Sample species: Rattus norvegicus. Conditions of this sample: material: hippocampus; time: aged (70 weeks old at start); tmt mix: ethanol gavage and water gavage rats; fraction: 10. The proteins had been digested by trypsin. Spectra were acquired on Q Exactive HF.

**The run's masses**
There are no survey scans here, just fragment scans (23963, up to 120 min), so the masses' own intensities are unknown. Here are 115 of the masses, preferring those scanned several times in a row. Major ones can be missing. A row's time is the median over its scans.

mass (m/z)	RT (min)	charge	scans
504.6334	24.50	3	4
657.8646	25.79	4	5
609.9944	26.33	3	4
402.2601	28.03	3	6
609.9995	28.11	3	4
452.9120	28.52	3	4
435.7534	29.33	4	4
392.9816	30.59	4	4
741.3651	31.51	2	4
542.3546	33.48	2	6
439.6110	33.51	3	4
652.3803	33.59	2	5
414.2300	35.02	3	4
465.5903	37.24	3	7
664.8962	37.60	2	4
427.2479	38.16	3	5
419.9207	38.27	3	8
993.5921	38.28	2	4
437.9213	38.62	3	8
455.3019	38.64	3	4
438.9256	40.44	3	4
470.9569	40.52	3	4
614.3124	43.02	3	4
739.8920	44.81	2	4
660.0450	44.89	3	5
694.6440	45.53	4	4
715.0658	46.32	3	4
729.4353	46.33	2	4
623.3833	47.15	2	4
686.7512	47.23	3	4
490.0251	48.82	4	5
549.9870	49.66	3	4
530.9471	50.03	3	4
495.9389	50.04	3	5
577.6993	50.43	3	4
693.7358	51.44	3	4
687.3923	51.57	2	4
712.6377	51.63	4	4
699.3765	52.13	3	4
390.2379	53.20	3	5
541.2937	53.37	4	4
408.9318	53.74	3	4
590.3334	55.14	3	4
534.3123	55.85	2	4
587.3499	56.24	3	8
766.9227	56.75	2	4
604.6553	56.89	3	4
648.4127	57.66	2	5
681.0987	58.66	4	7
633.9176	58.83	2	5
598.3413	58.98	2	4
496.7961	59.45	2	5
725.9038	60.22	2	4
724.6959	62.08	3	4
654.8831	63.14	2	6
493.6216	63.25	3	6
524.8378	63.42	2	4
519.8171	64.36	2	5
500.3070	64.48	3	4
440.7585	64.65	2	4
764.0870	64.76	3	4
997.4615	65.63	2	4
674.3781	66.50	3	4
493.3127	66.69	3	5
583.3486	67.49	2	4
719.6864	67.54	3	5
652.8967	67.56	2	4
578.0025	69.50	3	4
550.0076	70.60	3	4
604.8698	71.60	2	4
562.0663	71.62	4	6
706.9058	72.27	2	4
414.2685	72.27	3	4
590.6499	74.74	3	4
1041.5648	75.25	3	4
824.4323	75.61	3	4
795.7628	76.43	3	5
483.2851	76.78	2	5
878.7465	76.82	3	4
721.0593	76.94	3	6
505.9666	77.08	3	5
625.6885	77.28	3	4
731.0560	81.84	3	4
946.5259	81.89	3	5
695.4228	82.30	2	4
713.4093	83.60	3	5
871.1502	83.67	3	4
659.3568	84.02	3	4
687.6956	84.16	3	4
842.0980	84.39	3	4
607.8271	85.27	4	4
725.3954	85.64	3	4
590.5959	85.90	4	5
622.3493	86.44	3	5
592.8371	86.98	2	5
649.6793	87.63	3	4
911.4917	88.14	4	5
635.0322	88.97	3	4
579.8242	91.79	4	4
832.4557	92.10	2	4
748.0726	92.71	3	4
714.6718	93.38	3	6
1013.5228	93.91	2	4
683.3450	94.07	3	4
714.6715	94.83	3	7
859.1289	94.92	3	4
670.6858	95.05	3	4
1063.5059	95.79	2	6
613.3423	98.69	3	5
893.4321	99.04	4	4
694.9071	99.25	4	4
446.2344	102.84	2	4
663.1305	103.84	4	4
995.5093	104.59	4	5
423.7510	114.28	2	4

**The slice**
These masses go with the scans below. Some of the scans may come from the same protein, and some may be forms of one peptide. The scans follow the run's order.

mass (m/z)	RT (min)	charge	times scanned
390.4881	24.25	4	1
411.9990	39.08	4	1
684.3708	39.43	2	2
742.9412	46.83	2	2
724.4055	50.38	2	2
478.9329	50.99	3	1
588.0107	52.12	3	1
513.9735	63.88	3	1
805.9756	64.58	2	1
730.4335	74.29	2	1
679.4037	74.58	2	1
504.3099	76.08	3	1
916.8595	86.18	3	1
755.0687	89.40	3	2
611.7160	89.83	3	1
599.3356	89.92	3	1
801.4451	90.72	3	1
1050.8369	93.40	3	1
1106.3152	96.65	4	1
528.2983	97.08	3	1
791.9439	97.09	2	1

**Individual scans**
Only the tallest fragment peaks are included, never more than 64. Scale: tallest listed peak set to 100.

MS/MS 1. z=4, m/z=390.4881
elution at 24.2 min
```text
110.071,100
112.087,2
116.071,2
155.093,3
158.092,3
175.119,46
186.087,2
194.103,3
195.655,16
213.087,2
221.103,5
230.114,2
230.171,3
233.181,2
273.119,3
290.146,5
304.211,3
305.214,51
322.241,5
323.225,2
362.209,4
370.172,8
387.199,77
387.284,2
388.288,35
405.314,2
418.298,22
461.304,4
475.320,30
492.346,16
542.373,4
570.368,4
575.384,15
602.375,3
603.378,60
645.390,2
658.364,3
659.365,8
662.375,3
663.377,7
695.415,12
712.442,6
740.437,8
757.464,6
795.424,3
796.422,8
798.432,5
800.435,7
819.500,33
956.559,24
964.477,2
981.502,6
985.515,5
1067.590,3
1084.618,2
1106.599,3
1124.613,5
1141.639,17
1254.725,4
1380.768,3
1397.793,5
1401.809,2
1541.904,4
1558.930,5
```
Possible identities:
- (tmtpro)-IGQHK(tmtpro)PDR: 99%
From: Acyl-CoA synthetase short-chain family member 3, mitochondrial (Acss3, A0A0G2K047)
Interpreted peaks:
m/z 175.119: y1
m/z 290.146: y2
m/z 387.199: y3
m/z 194.103: y3++
m/z 819.500: y4
m/z 956.559: y5
m/z 1084.618: y6
m/z 362.209: y6+++
m/z 1141.639: y7
m/z 418.298: b1
m/z 475.320: b2
m/z 603.378: b3
m/z 740.437: b4
m/z 158.092: y1-NH3
m/z 273.119: y2-NH3
m/z 370.172: y3-NH3
m/z 1067.590: y6-NH3
m/z 1124.613: y7-NH3
m/z 575.384: a3
m/z 712.442: a4
m/z 1558.930: p
m/z 186.087: GQ internal
m/z 213.087: PD internal
m/z 542.373: HK(tmtpro)-CO internal
m/z 570.368: HK(tmtpro) internal
m/z 645.390: K(tmtpro)PD internal
m/z 110.071: immonium H
m/z 112.087: immonium R-NH3
m/z 305.214: tag ion

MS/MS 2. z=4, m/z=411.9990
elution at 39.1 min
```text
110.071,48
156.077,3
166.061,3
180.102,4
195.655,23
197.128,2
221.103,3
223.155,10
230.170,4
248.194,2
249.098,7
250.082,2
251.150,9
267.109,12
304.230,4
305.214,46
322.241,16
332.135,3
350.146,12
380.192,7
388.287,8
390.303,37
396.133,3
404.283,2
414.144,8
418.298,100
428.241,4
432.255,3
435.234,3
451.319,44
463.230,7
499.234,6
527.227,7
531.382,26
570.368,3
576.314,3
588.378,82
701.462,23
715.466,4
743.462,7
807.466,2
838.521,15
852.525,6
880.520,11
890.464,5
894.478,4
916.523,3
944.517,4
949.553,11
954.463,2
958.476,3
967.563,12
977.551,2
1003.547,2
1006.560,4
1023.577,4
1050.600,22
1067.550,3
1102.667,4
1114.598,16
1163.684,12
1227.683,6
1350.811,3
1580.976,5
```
Possible identities:
- (tmtpro)-ILM(ox)EHIHK(tmtpro): 99%
From: Large ribosomal subunit protein eL19 (Rpl19, P84100)
Interpreted peaks:
m/z 451.319: y1
m/z 588.378: y2
m/z 701.462: y3
m/z 838.521: y4
m/z 967.563: y5
m/z 1114.598: y6
m/z 1227.683: y7
m/z 418.298: b1
m/z 531.382: b2
m/z 807.466: b4
m/z 944.517: b5
m/z 570.368: y2-H2O
m/z 949.553: y5-H2O
m/z 1050.600: y6-CH4SO
m/z 1163.684: y7-CH4SO
m/z 743.462: b4-CH4SO
m/z 880.520: b5-CH4SO
m/z 390.303: a1
m/z 916.523: a5
m/z 223.155: HI-CO internal
m/z 249.098: EH-H2O internal
m/z 251.150: HI internal
m/z 267.109: EH internal
m/z 380.192: EHI internal
m/z 396.133: M(ox)EH-H2O internal
m/z 414.144: M(ox)EH internal
m/z 527.227: LM(ox)EH internal
m/z 110.071: immonium H
m/z 305.214: tag ion

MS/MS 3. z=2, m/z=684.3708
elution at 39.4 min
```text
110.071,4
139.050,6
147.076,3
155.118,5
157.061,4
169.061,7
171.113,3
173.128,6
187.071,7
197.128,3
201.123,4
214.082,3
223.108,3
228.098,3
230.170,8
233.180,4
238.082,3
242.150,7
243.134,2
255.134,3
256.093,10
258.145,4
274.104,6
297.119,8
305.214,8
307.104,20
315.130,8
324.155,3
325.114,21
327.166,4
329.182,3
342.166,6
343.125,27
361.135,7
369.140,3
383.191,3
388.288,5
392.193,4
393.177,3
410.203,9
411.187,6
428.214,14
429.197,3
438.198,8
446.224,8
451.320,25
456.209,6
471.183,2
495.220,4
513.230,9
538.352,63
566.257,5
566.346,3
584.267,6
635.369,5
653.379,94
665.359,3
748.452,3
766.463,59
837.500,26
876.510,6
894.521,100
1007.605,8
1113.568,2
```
Possible identities:
- EGSSIGAIDSK(tmtpro): 99%
From: Citrate synthase, mitochondrial (Cs, Q8VHF5)
Interpreted peaks:
m/z 451.320: y1
m/z 538.352: y2
m/z 653.379: y3
m/z 766.463: y4
m/z 837.500: y5
m/z 894.521: y6
m/z 1007.605: y7
m/z 187.071: b2
m/z 274.104: b3
m/z 361.135: b4
m/z 635.369: y3-H2O
m/z 748.452: y4-H2O
m/z 876.510: y6-H2O
m/z 169.061: b2-H2O
m/z 256.093: b3-H2O
m/z 343.125: b4-H2O
m/z 456.209: b5-H2O
m/z 513.230: b6-H2O
m/z 584.267: b7-H2O
m/z 171.113: IG internal
m/z 173.128: SI-CO internal
m/z 201.123: SI internal
m/z 242.150: IGA internal
m/z 258.145: SIG internal
m/z 329.182: SIGA internal
m/z 305.214: tag ion

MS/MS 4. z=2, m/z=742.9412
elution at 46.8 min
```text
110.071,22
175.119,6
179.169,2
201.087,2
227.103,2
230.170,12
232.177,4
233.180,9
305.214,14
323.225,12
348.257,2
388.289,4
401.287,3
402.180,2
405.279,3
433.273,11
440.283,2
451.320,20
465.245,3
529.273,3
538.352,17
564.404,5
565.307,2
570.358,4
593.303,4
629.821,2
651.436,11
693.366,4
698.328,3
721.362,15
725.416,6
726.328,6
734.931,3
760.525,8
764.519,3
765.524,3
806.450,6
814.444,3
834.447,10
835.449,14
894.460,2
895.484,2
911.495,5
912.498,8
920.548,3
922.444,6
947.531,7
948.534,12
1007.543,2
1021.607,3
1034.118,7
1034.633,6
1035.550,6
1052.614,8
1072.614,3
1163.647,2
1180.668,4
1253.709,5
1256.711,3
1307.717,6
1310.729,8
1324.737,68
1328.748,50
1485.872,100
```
Possible identities:
- (tmtpro)-QC(cam)QLISK(tmtpro): 99%
From: Cytochrome b5 reductase 4 (Cyb5r4, Q68EJ0)
Interpreted peaks:
m/z 451.320: y1
m/z 538.352: y2
m/z 651.436: y3
m/z 764.519: y4
m/z 1052.614: y6
m/z 433.273: b1
m/z 593.303: b2
m/z 721.362: b3
m/z 834.447: b4
m/z 947.531: b5
m/z 405.279: a1
m/z 565.307: a2
m/z 693.366: a3
m/z 806.450: a4
m/z 305.214: tag ion

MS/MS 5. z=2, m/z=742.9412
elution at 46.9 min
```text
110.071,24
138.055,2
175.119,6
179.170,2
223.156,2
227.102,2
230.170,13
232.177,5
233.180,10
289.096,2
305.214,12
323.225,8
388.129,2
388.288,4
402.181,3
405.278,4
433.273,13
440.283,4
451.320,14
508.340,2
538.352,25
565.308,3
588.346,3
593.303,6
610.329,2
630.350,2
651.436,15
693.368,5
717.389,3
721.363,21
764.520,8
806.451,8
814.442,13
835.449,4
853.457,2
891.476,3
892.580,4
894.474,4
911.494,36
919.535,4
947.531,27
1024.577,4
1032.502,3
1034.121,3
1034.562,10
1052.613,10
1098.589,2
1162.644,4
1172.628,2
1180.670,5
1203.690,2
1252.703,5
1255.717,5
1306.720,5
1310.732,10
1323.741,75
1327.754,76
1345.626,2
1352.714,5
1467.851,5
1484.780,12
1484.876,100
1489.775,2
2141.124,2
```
Same precursor as scan 4 and at about the same time. Shared peaks include that scan's b2, b3, b5, y1, y2, y3, y4 and y6.
Possible identities:
- (tmtpro)-QC(cam)QLISK(tmtpro): 99%
From: Cytochrome b5 reductase 4 (Cyb5r4, Q68EJ0)
Interpreted peaks:
m/z 451.320: y1
m/z 538.352: y2
m/z 651.436: y3
m/z 764.520: y4
m/z 892.580: y5
m/z 1052.613: y6
m/z 433.273: b1
m/z 593.303: b2
m/z 721.363: b3
m/z 947.531: b5
m/z 1034.562: b6
m/z 405.278: a1
m/z 565.308: a2
m/z 693.368: a3
m/z 919.535: a5
m/z 1484.876: p
m/z 402.181: C(cam)QL internal
m/z 305.214: tag ion

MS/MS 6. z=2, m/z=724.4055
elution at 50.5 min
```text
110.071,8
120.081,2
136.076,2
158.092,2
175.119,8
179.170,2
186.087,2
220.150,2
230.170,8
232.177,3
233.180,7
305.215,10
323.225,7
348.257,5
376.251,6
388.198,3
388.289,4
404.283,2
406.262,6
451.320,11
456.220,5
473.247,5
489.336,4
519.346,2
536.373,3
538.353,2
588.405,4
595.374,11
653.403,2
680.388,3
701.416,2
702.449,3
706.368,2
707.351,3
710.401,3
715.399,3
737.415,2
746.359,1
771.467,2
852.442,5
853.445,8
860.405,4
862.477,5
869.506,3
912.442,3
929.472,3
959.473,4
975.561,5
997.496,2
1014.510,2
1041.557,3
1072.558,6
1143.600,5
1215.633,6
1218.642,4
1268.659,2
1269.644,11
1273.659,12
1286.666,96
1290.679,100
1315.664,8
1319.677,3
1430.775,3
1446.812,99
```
Possible identities:
- (tmtpro)-ALVNC(cam)LPSNR: 90%
From: Leucine rich repeat containing 45 (Lrrc45, A0A0G2K878)
Interpreted peaks:
m/z 175.119: y1
m/z 473.247: y4
m/z 746.359: y6
m/z 860.405: y7
m/z 959.473: y8
m/z 1072.558: y9
m/z 376.251: b1
m/z 489.336: b2
m/z 588.405: b3
m/z 702.449: b4
m/z 862.477: b5
m/z 975.561: b6
m/z 158.092: y1-NH3
m/z 456.220: y4-NH3
m/z 348.257: a1
m/z 715.399: p-H2O++
m/z 305.215: tag ion

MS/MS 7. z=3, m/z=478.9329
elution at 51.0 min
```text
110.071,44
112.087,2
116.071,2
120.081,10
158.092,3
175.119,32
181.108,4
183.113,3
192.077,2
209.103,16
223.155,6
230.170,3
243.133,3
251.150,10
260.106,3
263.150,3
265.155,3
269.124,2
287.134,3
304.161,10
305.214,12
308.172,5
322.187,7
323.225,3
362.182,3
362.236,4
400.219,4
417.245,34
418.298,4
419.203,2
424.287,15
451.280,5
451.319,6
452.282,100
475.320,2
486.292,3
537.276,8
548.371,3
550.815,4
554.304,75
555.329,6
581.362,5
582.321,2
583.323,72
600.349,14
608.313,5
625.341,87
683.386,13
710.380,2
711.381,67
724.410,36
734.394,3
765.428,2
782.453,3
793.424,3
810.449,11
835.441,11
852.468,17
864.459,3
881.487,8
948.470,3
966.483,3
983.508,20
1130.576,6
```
Possible identities:
- (tmtpro)-FMQVAHLER: 99%
From: RNA helicase (Dhx15, D3ZD97)
Interpreted peaks:
m/z 175.119: y1
m/z 304.161: y2
m/z 417.245: y3
m/z 554.304: y4
m/z 625.341: y5
m/z 724.410: y6
m/z 852.468: y7
m/z 983.508: y8
m/z 452.282: b1
m/z 583.323: b2
m/z 711.381: b3
m/z 810.449: b4
m/z 881.487: b5
m/z 158.092: y1-NH3
m/z 287.134: y2-NH3
m/z 400.219: y3-NH3
m/z 537.276: y4-NH3
m/z 608.313: y5-NH3
m/z 835.441: y7-NH3
m/z 966.483: y8-NH3
m/z 793.424: b4-NH3
m/z 864.459: b5-NH3
m/z 424.287: a1
m/z 555.329: a2
m/z 683.386: a3
m/z 782.453: a4
m/z 181.108: AH-CO internal
m/z 209.103: AH internal
m/z 223.155: HL-CO internal
m/z 243.133: LE internal
m/z 251.150: HL internal
m/z 260.106: MQ internal
m/z 308.172: VAH internal
m/z 322.187: AHL internal
m/z 110.071: immonium H
m/z 112.087: immonium R-NH3
m/z 120.081: immonium F
m/z 305.214: tag ion

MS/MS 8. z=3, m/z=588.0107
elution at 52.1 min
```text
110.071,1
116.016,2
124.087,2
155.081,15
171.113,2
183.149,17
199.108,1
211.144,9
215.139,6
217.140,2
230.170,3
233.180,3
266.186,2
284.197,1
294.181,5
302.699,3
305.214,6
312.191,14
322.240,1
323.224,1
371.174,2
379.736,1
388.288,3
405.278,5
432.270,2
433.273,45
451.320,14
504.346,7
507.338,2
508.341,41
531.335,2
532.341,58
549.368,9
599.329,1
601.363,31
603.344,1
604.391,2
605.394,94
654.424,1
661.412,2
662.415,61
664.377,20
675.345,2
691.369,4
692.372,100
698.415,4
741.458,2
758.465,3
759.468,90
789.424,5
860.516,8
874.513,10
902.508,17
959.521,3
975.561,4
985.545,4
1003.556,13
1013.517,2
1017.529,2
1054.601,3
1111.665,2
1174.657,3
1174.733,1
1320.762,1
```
Possible identities:
- (tmtpro)-QVC(cam)PLTPGPGK(tmtpro): 99%
From: C2CD2-like (C2cd2l, F7EUW3)
Interpreted peaks:
m/z 451.320: y1
m/z 508.341: y2
m/z 605.394: y3
m/z 662.415: y4
m/z 759.468: y5
m/z 860.516: y6
m/z 433.273: b1
m/z 532.341: b2
m/z 692.372: b3
m/z 789.424: b4
m/z 902.508: b5
m/z 1003.556: b6
m/z 675.345: b3-NH3
m/z 985.545: b6-H2O
m/z 405.278: a1
m/z 504.346: a2
m/z 664.377: a3
m/z 874.513: a5
m/z 975.561: a6
m/z 155.081: PG internal
m/z 171.113: TP-CO internal
m/z 183.149: PL-CO internal
m/z 199.108: TP internal
m/z 211.144: PL internal
m/z 215.139: LT internal
m/z 294.181: PLT-H2O internal
m/z 312.191: PLT internal
m/z 371.174: C(cam)PL internal
m/z 305.214: tag ion

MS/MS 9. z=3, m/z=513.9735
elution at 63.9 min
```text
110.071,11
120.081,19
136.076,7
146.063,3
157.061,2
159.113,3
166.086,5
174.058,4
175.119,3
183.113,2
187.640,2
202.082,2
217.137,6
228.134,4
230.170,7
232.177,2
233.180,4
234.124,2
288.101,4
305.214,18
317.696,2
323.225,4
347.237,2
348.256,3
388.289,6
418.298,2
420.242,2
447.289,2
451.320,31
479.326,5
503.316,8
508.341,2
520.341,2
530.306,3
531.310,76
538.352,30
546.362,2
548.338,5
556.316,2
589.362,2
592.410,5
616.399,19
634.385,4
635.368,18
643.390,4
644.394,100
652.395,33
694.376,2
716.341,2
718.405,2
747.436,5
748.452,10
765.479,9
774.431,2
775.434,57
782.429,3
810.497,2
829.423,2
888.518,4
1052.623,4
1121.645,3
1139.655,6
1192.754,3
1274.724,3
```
Possible identities:
- (tmtpro)-PEIMLNSK(tmtpro): 99%
From: Mitogen-activated protein kinase 1 (Mapk1, P63086) (or a close relative)
Interpreted peaks:
m/z 451.320: y1
m/z 538.352: y2
m/z 652.395: y3
m/z 765.479: y4
m/z 531.310: b2
m/z 644.394: b3
m/z 775.434: b4
m/z 888.518: b5
m/z 520.341: y2-H2O
m/z 634.385: y3-H2O
m/z 635.368: y3-NH3
m/z 317.696: y3-H2O++
m/z 748.452: y4-NH3
m/z 503.316: a2
m/z 616.399: a3
m/z 747.436: a4
m/z 202.082: NS internal
m/z 228.134: LN internal
m/z 305.214: tag ion

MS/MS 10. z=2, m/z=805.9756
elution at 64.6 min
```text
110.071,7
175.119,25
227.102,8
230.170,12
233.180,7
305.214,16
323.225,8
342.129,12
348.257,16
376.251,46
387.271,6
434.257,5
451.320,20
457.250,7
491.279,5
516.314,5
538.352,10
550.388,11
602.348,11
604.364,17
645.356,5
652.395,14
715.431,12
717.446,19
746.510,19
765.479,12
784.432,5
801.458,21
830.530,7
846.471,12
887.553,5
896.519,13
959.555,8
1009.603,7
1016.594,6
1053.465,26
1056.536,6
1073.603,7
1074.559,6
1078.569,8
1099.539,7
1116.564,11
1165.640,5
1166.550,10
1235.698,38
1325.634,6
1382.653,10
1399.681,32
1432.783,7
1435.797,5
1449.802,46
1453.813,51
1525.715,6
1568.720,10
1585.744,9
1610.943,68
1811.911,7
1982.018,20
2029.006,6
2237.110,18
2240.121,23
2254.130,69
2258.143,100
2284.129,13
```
Against scan 9, the neutral mass is about 71.04 Da heavier. Recurring here: scan 9's y1, y2, y3 and y4. Shifted by that mass: that scan's b2 to 602.348 (b3 here), b3 to 715.431 (b4 here), b4 to 846.471 (b5 here), b5 to 959.555 (b6 here).
Possible identities:
- (tmtpro)-APEIMLNSK(tmtpro): 99%
From: Mitogen-activated protein kinase 1 (Mapk1, P63086) (or a close relative)
Interpreted peaks:
m/z 451.320: y1
m/z 538.352: y2
m/z 652.395: y3
m/z 765.479: y4
m/z 896.519: y5
m/z 1009.603: y6
m/z 1235.698: y8
m/z 376.251: b1
m/z 602.348: b3
m/z 715.431: b4
m/z 846.471: b5
m/z 959.555: b6
m/z 1073.603: b7
m/z 348.257: a1
m/z 1610.943: p
m/z 305.214: tag ion

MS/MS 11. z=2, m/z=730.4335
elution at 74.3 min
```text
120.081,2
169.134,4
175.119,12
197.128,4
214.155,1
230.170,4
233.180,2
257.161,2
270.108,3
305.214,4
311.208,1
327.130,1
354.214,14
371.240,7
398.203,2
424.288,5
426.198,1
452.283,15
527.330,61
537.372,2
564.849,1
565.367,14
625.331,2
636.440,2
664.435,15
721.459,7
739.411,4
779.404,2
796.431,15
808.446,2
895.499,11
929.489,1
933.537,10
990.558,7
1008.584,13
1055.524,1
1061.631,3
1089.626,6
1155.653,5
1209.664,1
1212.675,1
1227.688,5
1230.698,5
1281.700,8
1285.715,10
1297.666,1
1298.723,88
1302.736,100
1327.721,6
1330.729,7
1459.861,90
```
Possible identities:
- (tmtpro)-FLVGPDGVPVR: 99%
From: Glutathione peroxidase 1 (Gpx1, P04041)
Interpreted peaks:
m/z 175.119: y1
m/z 371.240: y3
m/z 527.330: y5
m/z 739.411: y7
m/z 796.431: y8
m/z 895.499: y9
m/z 1008.584: y10
m/z 452.283: b1
m/z 565.367: b2
m/z 664.435: b3
m/z 721.459: b4
m/z 933.537: b6
m/z 990.558: b7
m/z 1089.626: b8
m/z 257.161: y2-NH3
m/z 354.214: y3-NH3
m/z 625.331: y6-NH3
m/z 779.404: y8-NH3
m/z 424.288: a1
m/z 537.372: a2
m/z 636.440: a3
m/z 1061.631: a8
m/z 1459.861: p
m/z 270.108: GPD internal
m/z 327.130: GPDG internal
m/z 120.081: immonium F
m/z 305.214: tag ion

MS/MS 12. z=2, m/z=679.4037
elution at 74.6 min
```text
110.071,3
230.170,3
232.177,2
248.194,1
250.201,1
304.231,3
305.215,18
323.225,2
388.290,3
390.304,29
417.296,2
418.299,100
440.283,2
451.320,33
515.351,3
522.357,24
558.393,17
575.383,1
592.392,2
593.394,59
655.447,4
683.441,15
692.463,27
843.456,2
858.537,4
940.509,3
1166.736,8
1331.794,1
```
Possible identities:
- (tmtpro)-LPC(triox)VAAK(tmtpro): 90%
From: Citrate synthase, mitochondrial (Cs, Q8VHF5)
Interpreted peaks:
m/z 451.320: y1
m/z 522.357: y2
m/z 593.394: y3
m/z 692.463: y4
m/z 843.456: y5
m/z 940.509: y6
m/z 418.299: b1
m/z 515.351: b2
m/z 575.383: y3-H2O
m/z 390.304: a1
m/z 305.215: tag ion

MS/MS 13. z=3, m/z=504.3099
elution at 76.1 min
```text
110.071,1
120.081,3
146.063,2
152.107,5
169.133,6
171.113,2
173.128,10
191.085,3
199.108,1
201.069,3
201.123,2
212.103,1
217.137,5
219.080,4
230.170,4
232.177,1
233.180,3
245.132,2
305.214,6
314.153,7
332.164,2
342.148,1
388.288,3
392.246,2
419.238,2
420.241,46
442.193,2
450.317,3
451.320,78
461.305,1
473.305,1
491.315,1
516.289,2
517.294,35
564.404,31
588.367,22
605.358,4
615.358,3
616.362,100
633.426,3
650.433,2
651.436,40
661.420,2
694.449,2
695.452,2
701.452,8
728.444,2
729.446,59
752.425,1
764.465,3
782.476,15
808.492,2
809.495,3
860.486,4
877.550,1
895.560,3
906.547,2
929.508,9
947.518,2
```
Possible identities:
- (tmtpro)-DPVLMSLK(tmtpro): 99%
From: Coronin (Coro2b, F1LMV9)
Interpreted peaks:
m/z 451.320: y1
m/z 564.404: y2
m/z 651.436: y3
m/z 782.476: y4
m/z 895.560: y5
m/z 420.241: b1
m/z 517.294: b2
m/z 616.362: b3
m/z 729.446: b4
m/z 860.486: b5
m/z 947.518: b6
m/z 633.426: y3-H2O
m/z 764.465: y4-H2O
m/z 877.550: y5-H2O
m/z 929.508: b6-H2O
m/z 392.246: a1
m/z 588.367: a3
m/z 701.452: a4
m/z 173.128: SL-CO internal
m/z 191.085: MS-CO internal
m/z 201.069: MS-H2O internal
m/z 201.123: SL internal
m/z 217.137: LM-CO internal
m/z 219.080: MS internal
m/z 245.132: LM internal
m/z 314.153: LMS-H2O internal
m/z 332.164: LMS internal
m/z 305.214: tag ion

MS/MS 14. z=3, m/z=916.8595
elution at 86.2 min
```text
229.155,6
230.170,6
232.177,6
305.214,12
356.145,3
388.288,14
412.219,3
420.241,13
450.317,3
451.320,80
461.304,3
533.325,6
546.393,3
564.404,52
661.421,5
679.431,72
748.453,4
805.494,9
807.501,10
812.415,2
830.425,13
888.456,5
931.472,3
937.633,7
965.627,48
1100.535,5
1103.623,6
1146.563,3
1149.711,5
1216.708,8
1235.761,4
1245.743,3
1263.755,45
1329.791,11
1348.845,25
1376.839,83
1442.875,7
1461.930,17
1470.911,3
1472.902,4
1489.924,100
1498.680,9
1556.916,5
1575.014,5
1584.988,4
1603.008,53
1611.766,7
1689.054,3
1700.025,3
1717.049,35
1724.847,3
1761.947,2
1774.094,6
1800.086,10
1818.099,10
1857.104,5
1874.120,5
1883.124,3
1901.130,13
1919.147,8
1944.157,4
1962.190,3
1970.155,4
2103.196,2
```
Possible identities:
- (tmtpro)-DLK(tmtpro)PSNLLLNTTC(triox)DLK(tmtpro): 60%
- (tmtpro)-DLK(tmtpro)PSNLLINTTC(triox)DLK(tmtpro): 25%
The I/L forms fit the peaks equally well.
From: Mitogen-activated protein kinase 1 (Mapk1, P63086) (or a close relative)
Interpreted peaks, assuming the first:
m/z 451.320: y1
m/z 564.404: y2
m/z 679.431: y3
m/z 830.425: y4
m/z 931.472: y5
m/z 1146.563: y7
m/z 420.241: b1
m/z 533.325: b2
m/z 965.627: b3
m/z 1149.711: b5
m/z 1263.755: b6
m/z 1376.839: b7
m/z 1489.924: b8
m/z 1603.008: b9
m/z 1717.049: b10
m/z 1818.099: b11
m/z 1919.147: b12
m/z 546.393: y2-H2O
m/z 661.421: y3-H2O
m/z 812.415: y4-H2O
m/z 1245.743: b6-H2O
m/z 1472.902: b8-NH3
m/z 1584.988: b9-H2O
m/z 1700.025: b10-NH3
m/z 1800.086: b11-H2O
m/z 1901.130: b12-H2O
m/z 937.633: a3
m/z 1235.761: a6
m/z 1348.845: a7
m/z 1461.930: a8
m/z 1575.014: a9
m/z 1689.054: a10
m/z 412.219: PSNL internal
m/z 305.214: tag ion

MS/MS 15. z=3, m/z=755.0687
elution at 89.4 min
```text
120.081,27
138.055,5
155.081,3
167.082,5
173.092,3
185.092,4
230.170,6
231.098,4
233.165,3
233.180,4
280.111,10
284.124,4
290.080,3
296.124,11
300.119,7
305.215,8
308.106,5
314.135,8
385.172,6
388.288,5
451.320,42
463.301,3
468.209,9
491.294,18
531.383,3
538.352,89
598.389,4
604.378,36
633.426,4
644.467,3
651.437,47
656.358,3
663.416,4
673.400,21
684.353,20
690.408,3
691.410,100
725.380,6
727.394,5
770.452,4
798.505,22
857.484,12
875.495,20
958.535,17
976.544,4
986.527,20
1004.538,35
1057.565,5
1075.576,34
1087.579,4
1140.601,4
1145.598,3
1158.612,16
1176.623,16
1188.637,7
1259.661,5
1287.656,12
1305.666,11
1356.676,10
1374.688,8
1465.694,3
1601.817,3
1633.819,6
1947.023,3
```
Possible identities:
- (tmtpro)-WLSPSEATEC(cam)FLSK(tmtpro): 99%
From: Acyl-coenzyme A diphosphatase NUDT19 (Nudt19, Q6AYD9)
Interpreted peaks:
m/z 451.320: y1
m/z 538.352: y2
m/z 651.437: y3
m/z 798.505: y4
m/z 958.535: y5
m/z 1087.579: y6
m/z 1188.637: y7
m/z 1259.661: y8
m/z 491.294: b1
m/z 604.378: b2
m/z 691.410: b3
m/z 875.495: b5
m/z 1004.538: b6
m/z 1075.576: b7
m/z 1176.623: b8
m/z 1305.666: b9
m/z 1465.694: b10
m/z 633.426: y3-H2O
m/z 673.400: b3-H2O
m/z 770.452: b4-H2O
m/z 857.484: b5-H2O
m/z 986.527: b6-H2O
m/z 1057.565: b7-H2O
m/z 1158.612: b8-H2O
m/z 1287.656: b9-H2O
m/z 463.301: a1
m/z 663.416: a3
m/z 976.544: a6
m/z 155.081: AT-H2O internal
m/z 167.082: SP-H2O internal
m/z 173.092: AT internal
m/z 185.092: SP internal
m/z 231.098: TE internal
m/z 280.111: C(cam)F-CO internal
m/z 290.080: EC(cam) internal
m/z 296.124: PSE-H2O internal
m/z 308.106: C(cam)F internal
m/z 314.135: PSE internal
m/z 385.172: PSEA internal
m/z 120.081: immonium F
m/z 305.215: tag ion

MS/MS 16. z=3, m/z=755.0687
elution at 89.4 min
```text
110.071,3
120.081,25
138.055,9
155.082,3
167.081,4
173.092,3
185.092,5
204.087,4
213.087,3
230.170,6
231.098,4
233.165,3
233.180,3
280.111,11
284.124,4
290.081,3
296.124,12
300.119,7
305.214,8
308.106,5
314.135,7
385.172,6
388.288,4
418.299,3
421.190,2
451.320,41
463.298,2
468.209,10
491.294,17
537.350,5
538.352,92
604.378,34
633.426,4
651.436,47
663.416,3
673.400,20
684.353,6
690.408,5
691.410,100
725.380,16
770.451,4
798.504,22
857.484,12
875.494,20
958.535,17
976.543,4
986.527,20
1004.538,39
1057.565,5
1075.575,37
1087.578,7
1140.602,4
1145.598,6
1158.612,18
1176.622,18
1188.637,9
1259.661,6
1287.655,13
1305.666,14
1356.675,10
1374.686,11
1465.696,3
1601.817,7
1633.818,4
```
Same precursor as scan 15 and at about the same time. Shared peaks include scan 15's b10, y1, y2, y3, y4, y5, y6 and y8.
Possible identities:
- (tmtpro)-WLSPSEATEC(cam)FLSK(tmtpro): 99%
From: Acyl-coenzyme A diphosphatase NUDT19 (Nudt19, Q6AYD9)
Interpreted peaks:
m/z 451.320: y1
m/z 538.352: y2
m/z 651.436: y3
m/z 798.504: y4
m/z 958.535: y5
m/z 1087.578: y6
m/z 1259.661: y8
m/z 491.294: b1
m/z 604.378: b2
m/z 691.410: b3
m/z 875.494: b5
m/z 1004.538: b6
m/z 1075.575: b7
m/z 1176.622: b8
m/z 1305.666: b9
m/z 1465.696: b10
m/z 633.426: y3-H2O
m/z 673.400: b3-H2O
m/z 770.451: b4-H2O
m/z 857.484: b5-H2O
m/z 986.527: b6-H2O
m/z 1057.565: b7-H2O
m/z 1158.612: b8-H2O
m/z 1287.655: b9-H2O
m/z 463.298: a1
m/z 663.416: a3
m/z 976.543: a6
m/z 155.082: AT-H2O internal
m/z 167.081: SP-H2O internal
m/z 173.092: AT internal
m/z 185.092: SP internal
m/z 213.087: TE-H2O internal
m/z 231.098: TE internal
m/z 280.111: C(cam)F-CO internal
m/z 290.081: EC(cam) internal
m/z 296.124: PSE-H2O internal
m/z 308.106: C(cam)F internal
m/z 314.135: PSE internal
m/z 385.172: PSEA internal
m/z 421.190: C(cam)FL internal
m/z 120.081: immonium F
m/z 305.214: tag ion

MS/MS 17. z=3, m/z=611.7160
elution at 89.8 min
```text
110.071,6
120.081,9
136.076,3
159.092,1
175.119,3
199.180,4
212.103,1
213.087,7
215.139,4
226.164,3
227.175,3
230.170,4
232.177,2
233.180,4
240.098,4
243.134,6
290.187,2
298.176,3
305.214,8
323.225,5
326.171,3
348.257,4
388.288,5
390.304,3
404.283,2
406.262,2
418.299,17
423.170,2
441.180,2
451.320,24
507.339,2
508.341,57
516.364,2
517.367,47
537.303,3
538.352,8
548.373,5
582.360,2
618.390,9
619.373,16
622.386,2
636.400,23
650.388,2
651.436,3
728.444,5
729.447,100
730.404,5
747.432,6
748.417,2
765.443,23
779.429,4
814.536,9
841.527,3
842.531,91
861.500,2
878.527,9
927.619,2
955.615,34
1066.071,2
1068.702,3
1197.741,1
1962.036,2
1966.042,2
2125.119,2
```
Possible identities:
- (tmtpro)-IVPN(deam)ILLEQGK(tmtpro): 98%
From: Citrate synthase, mitochondrial (Cs, Q8VHF5)
Interpreted peaks:
m/z 451.320: y1
m/z 226.164: y1++
m/z 508.341: y2
m/z 636.400: y3
m/z 765.443: y4
m/z 878.527: y5
m/z 418.299: b1
m/z 517.367: b2
m/z 729.447: b4
m/z 842.531: b5
m/z 955.615: b6
m/z 1068.702: b7
m/z 1197.741: b8
m/z 618.390: y3-H2O
m/z 619.373: y3-NH3
m/z 747.432: y4-H2O
m/z 748.417: y4-NH3
m/z 861.500: y5-NH3
m/z 390.304: a1
m/z 814.536: a5
m/z 927.619: a6
m/z 199.180: IL-CO internal
m/z 213.087: PN(deam) internal
m/z 215.139: LE-CO internal
m/z 227.175: IL internal
m/z 243.134: LE internal
m/z 326.171: PN(deam)I internal
m/z 305.214: tag ion

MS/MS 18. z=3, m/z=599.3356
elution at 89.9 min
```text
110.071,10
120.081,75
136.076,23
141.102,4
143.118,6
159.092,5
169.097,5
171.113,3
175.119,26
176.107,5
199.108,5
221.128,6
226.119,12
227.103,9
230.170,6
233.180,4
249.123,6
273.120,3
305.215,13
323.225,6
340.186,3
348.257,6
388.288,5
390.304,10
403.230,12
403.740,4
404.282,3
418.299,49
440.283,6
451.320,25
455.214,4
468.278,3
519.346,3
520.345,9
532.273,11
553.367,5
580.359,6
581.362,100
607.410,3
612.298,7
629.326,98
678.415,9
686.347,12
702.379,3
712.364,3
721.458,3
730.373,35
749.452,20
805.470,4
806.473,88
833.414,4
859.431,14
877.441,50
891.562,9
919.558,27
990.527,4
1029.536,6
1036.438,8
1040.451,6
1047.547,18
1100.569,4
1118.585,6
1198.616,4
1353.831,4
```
Possible identities:
- (tmtpro)-IYPAGLFTPELDR: 99%
From: Cytochrome b5 reductase 4 (Cyb5r4, Q68EJ0)
Interpreted peaks:
m/z 175.119: y1
m/z 403.230: y3
m/z 532.273: y4
m/z 629.326: y5
m/z 730.373: y6
m/z 877.441: y7
m/z 990.527: y8
m/z 1047.547: y9
m/z 1118.585: y10
m/z 418.299: b1
m/z 581.362: b2
m/z 678.415: b3
m/z 749.452: b4
m/z 806.473: b5
m/z 919.558: b6
m/z 273.120: y2-NH3
m/z 612.298: y5-NH3
m/z 712.364: y6-H2O
m/z 859.431: y7-H2O
m/z 1029.536: y9-H2O
m/z 1100.569: y10-H2O
m/z 1198.616: y11-NH3
m/z 390.304: a1
m/z 553.367: a2
m/z 721.458: a4
m/z 891.562: a6
m/z 141.102: PA-CO internal
m/z 143.118: GL-CO internal
m/z 169.097: PA internal
m/z 171.113: GL internal
m/z 199.108: TP internal
m/z 221.128: FT-CO internal
m/z 226.119: PAG internal
m/z 227.103: PE internal
m/z 249.123: FT internal
m/z 340.186: PEL internal
m/z 455.214: PELD internal
m/z 120.081: immonium F
m/z 136.076: immonium Y
m/z 305.215: tag ion

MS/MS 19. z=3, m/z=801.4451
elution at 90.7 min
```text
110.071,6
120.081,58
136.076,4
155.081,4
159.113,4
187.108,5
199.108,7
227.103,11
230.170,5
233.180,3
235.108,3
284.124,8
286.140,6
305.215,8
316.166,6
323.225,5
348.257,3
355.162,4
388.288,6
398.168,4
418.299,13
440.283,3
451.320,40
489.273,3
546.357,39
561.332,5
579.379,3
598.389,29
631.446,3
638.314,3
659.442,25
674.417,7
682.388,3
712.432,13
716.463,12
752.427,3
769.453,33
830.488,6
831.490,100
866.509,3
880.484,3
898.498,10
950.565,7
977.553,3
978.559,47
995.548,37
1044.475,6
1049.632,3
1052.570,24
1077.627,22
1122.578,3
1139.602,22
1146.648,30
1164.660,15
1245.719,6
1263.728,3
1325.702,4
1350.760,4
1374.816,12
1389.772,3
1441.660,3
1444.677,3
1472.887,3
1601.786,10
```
Possible identities:
- (tmtpro)-LQIGDFVSVSGPEGNFK(tmtpro): 99%
From: Cytochrome b5 reductase 4 (Cyb5r4, Q68EJ0)
Interpreted peaks:
m/z 451.320: y1
m/z 598.389: y2
m/z 712.432: y3
m/z 769.453: y4
m/z 898.498: y5
m/z 995.548: y6
m/z 1052.570: y7
m/z 1139.602: y8
m/z 1325.702: y10
m/z 418.299: b1
m/z 546.357: b2
m/z 659.442: b3
m/z 716.463: b4
m/z 831.490: b5
m/z 978.559: b6
m/z 1077.627: b7
m/z 1164.660: b8
m/z 1263.728: b9
m/z 1350.760: b10
m/z 752.427: y4-NH3
m/z 880.484: y5-H2O
m/z 489.273: y6-H2O++
m/z 1122.578: y8-NH3
m/z 1146.648: b8-H2O
m/z 1245.719: b9-H2O
m/z 1389.772: b11-H2O
m/z 631.446: a3
m/z 950.565: a6
m/z 1049.632: a7
m/z 155.081: GP internal
m/z 159.113: VS-CO internal
m/z 187.108: VS internal
m/z 199.108: PE-CO internal
m/z 227.103: PE internal
m/z 284.124: GPE internal
m/z 286.140: IGD internal
m/z 398.168: PEGN internal
m/z 120.081: immonium F
m/z 305.215: tag ion

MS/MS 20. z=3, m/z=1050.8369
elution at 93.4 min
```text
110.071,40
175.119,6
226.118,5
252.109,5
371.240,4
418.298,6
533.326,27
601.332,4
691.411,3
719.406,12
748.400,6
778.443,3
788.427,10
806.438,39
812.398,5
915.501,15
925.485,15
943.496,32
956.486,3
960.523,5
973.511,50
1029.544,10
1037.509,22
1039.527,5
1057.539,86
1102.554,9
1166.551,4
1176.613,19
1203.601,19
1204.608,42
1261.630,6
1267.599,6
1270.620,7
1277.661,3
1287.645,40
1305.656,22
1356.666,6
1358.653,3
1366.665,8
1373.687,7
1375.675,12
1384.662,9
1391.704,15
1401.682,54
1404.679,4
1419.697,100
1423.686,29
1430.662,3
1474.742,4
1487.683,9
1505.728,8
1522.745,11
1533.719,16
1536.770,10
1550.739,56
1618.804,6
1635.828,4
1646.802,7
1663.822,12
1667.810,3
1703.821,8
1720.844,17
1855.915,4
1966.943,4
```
Possible identities:
- (tmtpro)-LDWSHNFTNMLGYTEPQFTELM(ox)R: 99%
From: a variant or close relative of Citrate synthase, mitochondrial (Cs, Q8VHF5)
Interpreted peaks:
m/z 175.119: y1
m/z 812.398: y6
m/z 1037.509: y8
m/z 1166.551: y9
m/z 1267.599: y10
m/z 1430.662: y11
m/z 1487.683: y12
m/z 418.298: b1
m/z 533.326: b2
m/z 719.406: b3
m/z 806.438: b4
m/z 943.496: b5
m/z 1057.539: b6
m/z 1204.608: b7
m/z 1305.656: b8
m/z 1419.697: b9
m/z 1550.739: b10
m/z 1663.822: b11
m/z 1720.844: b12
m/z 371.240: y3-CH4SO
m/z 601.332: y5-CH4SO
m/z 748.400: y6-CH4SO
m/z 973.511: y8-CH4SO
m/z 1102.554: y9-CH4SO
m/z 1203.601: y10-CH4SO
m/z 1366.665: y11-CH4SO
m/z 1423.686: y12-CH4SO
m/z 1536.770: y13-CH4SO
m/z 1667.810: y14-CH4SO
m/z 788.427: b4-H2O
m/z 925.485: b5-H2O
m/z 1039.527: b6-H2O
m/z 1287.645: b8-H2O
m/z 1401.682: b9-H2O
m/z 1533.719: b10-NH3
m/z 1646.802: b11-NH3
m/z 1703.821: b12-NH3
m/z 1966.943: b14-H2O
m/z 691.411: a3
m/z 778.443: a4
m/z 915.501: a5
m/z 1029.544: a6
m/z 1176.613: a7
m/z 1277.661: a8
m/z 1391.704: a9
m/z 1522.745: a10
m/z 1635.828: a11
m/z 226.118: PQ internal
m/z 252.109: HN internal
m/z 110.071: immonium H

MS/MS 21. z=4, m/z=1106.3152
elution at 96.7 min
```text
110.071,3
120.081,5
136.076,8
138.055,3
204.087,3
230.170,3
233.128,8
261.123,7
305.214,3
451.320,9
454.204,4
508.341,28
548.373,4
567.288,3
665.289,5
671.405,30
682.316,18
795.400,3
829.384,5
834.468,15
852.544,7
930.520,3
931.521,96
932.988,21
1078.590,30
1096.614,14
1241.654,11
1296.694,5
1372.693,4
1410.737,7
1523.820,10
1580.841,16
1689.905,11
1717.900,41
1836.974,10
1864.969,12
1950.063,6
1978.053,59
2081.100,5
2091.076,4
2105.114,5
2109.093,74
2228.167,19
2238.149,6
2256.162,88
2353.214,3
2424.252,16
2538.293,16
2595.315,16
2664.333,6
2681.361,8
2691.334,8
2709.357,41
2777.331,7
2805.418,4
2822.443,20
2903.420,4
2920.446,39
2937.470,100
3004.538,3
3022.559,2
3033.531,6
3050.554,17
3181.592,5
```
Possible identities:
- (tmtpro)-K(tmtpro)DEDAENLGHFIMFPANGNIDLMYFPYYGK(tmtpro): 99%
From: Sodium/potassium-transporting ATPase subunit beta-2 (Atp1b2, P13638)
Interpreted peaks:
m/z 451.320: y1
m/z 508.341: y2
m/z 671.405: y3
m/z 834.468: y4
m/z 931.521: y5
m/z 1078.590: y6
m/z 1241.654: y7
m/z 1372.693: y8
m/z 852.544: b2
m/z 1096.614: b4
m/z 1296.694: b6
m/z 1410.737: b7
m/z 1523.820: b8
m/z 1580.841: b9
m/z 1717.900: b10
m/z 1864.969: b11
m/z 932.988: b11++
m/z 1978.053: b12
m/z 2109.093: b13
m/z 2256.162: b14
m/z 2353.214: b15
m/z 2424.252: b16
m/z 2538.293: b17
m/z 2595.315: b18
m/z 2709.357: b19
m/z 2822.443: b20
m/z 2937.470: b21
m/z 3050.554: b22
m/z 3181.592: b23
m/z 2091.076: b13-H2O
m/z 2238.149: b14-H2O
m/z 2691.334: b19-H2O
m/z 2805.418: b20-NH3
m/z 2920.446: b21-NH3
m/z 3033.531: b22-NH3
m/z 1689.905: a10
m/z 1836.974: a11
m/z 1950.063: a12
m/z 2081.100: a13
m/z 2228.167: a14
m/z 2681.361: a19
m/z 3022.559: a22
m/z 233.128: PY-CO internal
m/z 261.123: PY internal
m/z 454.204: PANGN internal
m/z 567.288: PANGNI internal
m/z 110.071: immonium H
m/z 120.081: immonium F
m/z 136.076: immonium Y
m/z 305.214: tag ion

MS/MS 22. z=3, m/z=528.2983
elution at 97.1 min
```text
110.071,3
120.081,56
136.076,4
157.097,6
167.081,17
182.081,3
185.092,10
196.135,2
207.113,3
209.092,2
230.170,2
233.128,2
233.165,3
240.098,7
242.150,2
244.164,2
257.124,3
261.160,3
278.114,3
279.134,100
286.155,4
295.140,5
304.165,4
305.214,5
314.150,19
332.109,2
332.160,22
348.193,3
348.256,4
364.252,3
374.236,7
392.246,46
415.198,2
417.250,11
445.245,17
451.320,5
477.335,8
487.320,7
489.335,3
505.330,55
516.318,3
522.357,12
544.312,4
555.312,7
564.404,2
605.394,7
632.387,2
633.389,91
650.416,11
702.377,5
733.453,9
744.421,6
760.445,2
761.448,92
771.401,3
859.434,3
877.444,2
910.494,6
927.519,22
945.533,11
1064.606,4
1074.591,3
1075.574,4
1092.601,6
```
Possible identities:
- (tmtpro)-SLQQPSFLVPY: 99%
From: Ubiquitin conjugation factor E4 (Ube4b, A0A8I6GAW9)
Interpreted peaks:
m/z 182.081: y1
m/z 279.134: y2
m/z 392.246: b1
m/z 505.330: b2
m/z 633.389: b3
m/z 761.448: b4
m/z 945.533: b6
m/z 1092.601: b7
m/z 487.320: b2-H2O
m/z 744.421: b4-NH3
m/z 927.519: b6-H2O
m/z 1074.591: b7-H2O
m/z 1075.574: b7-NH3
m/z 364.252: a1
m/z 477.335: a2
m/z 605.394: a3
m/z 733.453: a4
m/z 1064.606: a7
m/z 157.097: PS-CO internal
m/z 167.081: PS-H2O internal
m/z 185.092: PS internal
m/z 233.165: FL-CO internal
m/z 242.150: LQ internal
m/z 257.124: QQ internal
m/z 261.160: FL internal
m/z 314.150: PSF-H2O internal
m/z 332.160: PSF internal
m/z 348.193: SFL internal
m/z 445.245: PSFL internal
m/z 544.312: PSFLV internal
m/z 120.081: immonium F
m/z 136.076: immonium Y
m/z 305.214: tag ion

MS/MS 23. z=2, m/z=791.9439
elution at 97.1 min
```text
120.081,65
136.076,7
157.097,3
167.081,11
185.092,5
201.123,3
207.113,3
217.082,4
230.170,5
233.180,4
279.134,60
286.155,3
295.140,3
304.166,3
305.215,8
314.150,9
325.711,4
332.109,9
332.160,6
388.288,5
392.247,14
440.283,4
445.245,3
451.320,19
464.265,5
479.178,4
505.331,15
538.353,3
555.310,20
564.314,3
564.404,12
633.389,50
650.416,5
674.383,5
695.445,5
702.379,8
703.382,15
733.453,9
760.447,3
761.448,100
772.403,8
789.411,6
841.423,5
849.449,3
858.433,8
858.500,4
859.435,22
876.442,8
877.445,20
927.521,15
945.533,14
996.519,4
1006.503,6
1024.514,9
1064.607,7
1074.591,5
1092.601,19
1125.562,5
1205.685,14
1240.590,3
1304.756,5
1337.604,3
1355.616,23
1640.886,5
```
The same neutral mass as scan 22, at another charge and at about the same time. Shared peaks include that scan's b1, b2, b3, b4, b6, b7 and y2.
Possible identities:
- (tmtpro)-SLQQPSFLVPY: 99%
From: Ubiquitin conjugation factor E4 (Ube4b, A0A8I6GAW9)
Interpreted peaks:
m/z 279.134: y2
m/z 392.247: b1
m/z 505.331: b2
m/z 633.389: b3
m/z 761.448: b4
m/z 858.500: b5
m/z 945.533: b6
m/z 1092.601: b7
m/z 1205.685: b8
m/z 1304.756: b9
m/z 927.521: b6-H2O
m/z 1074.591: b7-H2O
m/z 733.453: a4
m/z 1064.607: a7
m/z 157.097: PS-CO internal
m/z 167.081: PS-H2O internal
m/z 185.092: PS internal
m/z 314.150: PSF-H2O internal
m/z 332.160: PSF internal
m/z 445.245: PSFL internal
m/z 120.081: immonium F
m/z 136.076: immonium Y
m/z 305.215: tag ion

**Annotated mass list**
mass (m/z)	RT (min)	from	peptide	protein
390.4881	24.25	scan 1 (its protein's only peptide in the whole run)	(tmtpro)-IGQHK(tmtpro)PDR	Acss3 (rests on one peptide)
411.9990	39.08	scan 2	(tmtpro)-ILM(ox)EHIHK(tmtpro)	Rpl19
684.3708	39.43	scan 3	EGSSIGAIDSK(tmtpro)	Cs
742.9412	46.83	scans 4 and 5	(tmtpro)-QC(cam)QLISK(tmtpro)	Cyb5r4
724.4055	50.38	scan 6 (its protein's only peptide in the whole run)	(tmtpro)-ALVNC(cam)LPSNR	Lrrc45 (rests on one peptide)
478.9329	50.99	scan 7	(tmtpro)-FMQVAHLER	Dhx15
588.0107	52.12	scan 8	(tmtpro)-QVC(cam)PLTPGPGK(tmtpro)	C2cd2l
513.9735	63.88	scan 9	(tmtpro)-PEIMLNSK(tmtpro)	Mapk1 (or a close relative)
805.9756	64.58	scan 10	(tmtpro)-APEIMLNSK(tmtpro)	Mapk1 (or a close relative)
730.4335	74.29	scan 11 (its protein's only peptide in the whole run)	(tmtpro)-FLVGPDGVPVR	Gpx1 (rests on one peptide)
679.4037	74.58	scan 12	(tmtpro)-LPC(triox)VAAK(tmtpro)	Cs
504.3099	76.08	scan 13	(tmtpro)-DPVLMSLK(tmtpro)	Coro2b
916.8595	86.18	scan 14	(tmtpro)-DLK(tmtpro)PSNLLLNTTC(triox)DLK(tmtpro) (I or L uncertain)	Mapk1 (or a close relative)
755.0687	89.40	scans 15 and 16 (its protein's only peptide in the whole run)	(tmtpro)-WLSPSEATEC(cam)FLSK(tmtpro)	Nudt19 (rests on one peptide)
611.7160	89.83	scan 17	(tmtpro)-IVPN(deam)ILLEQGK(tmtpro)	Cs
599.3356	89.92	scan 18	(tmtpro)-IYPAGLFTPELDR	Cyb5r4
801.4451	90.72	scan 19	(tmtpro)-LQIGDFVSVSGPEGNFK(tmtpro)	Cyb5r4
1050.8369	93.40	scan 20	(tmtpro)-LDWSHNFTNMLGYTEPQFTELM(ox)R	a variant or close relative of Cs
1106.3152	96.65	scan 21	(tmtpro)-K(tmtpro)DEDAENLGHFIMFPANGNIDLMYFPYYGK(tmtpro)	Atp1b2
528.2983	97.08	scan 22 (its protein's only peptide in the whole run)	(tmtpro)-SLQQPSFLVPY	Ube4b (rests on one peptide)
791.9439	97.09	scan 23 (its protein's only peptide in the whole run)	(tmtpro)-SLQQPSFLVPY	Ube4b (rests on one peptide)

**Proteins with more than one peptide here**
- Scans 3, 12, 17 and 20: 4 peptides of Citrate synthase, mitochondrial (Cs, Q8VHF5) or of its close relatives.
- Scans 4, 5, 18 and 19: 3 peptides of Cytochrome b5 reductase 4 (Cyb5r4, Q68EJ0). These scans cover residues 276-282 and 353-382 of its 520 residues.
- Scans 9, 10 and 14: 3 peptides of Mitogen-activated protein kinase 1 (Mapk1, P63086). These scans cover residues 147-162 and 193-201 of its 358 residues. Each could also come from a close relative.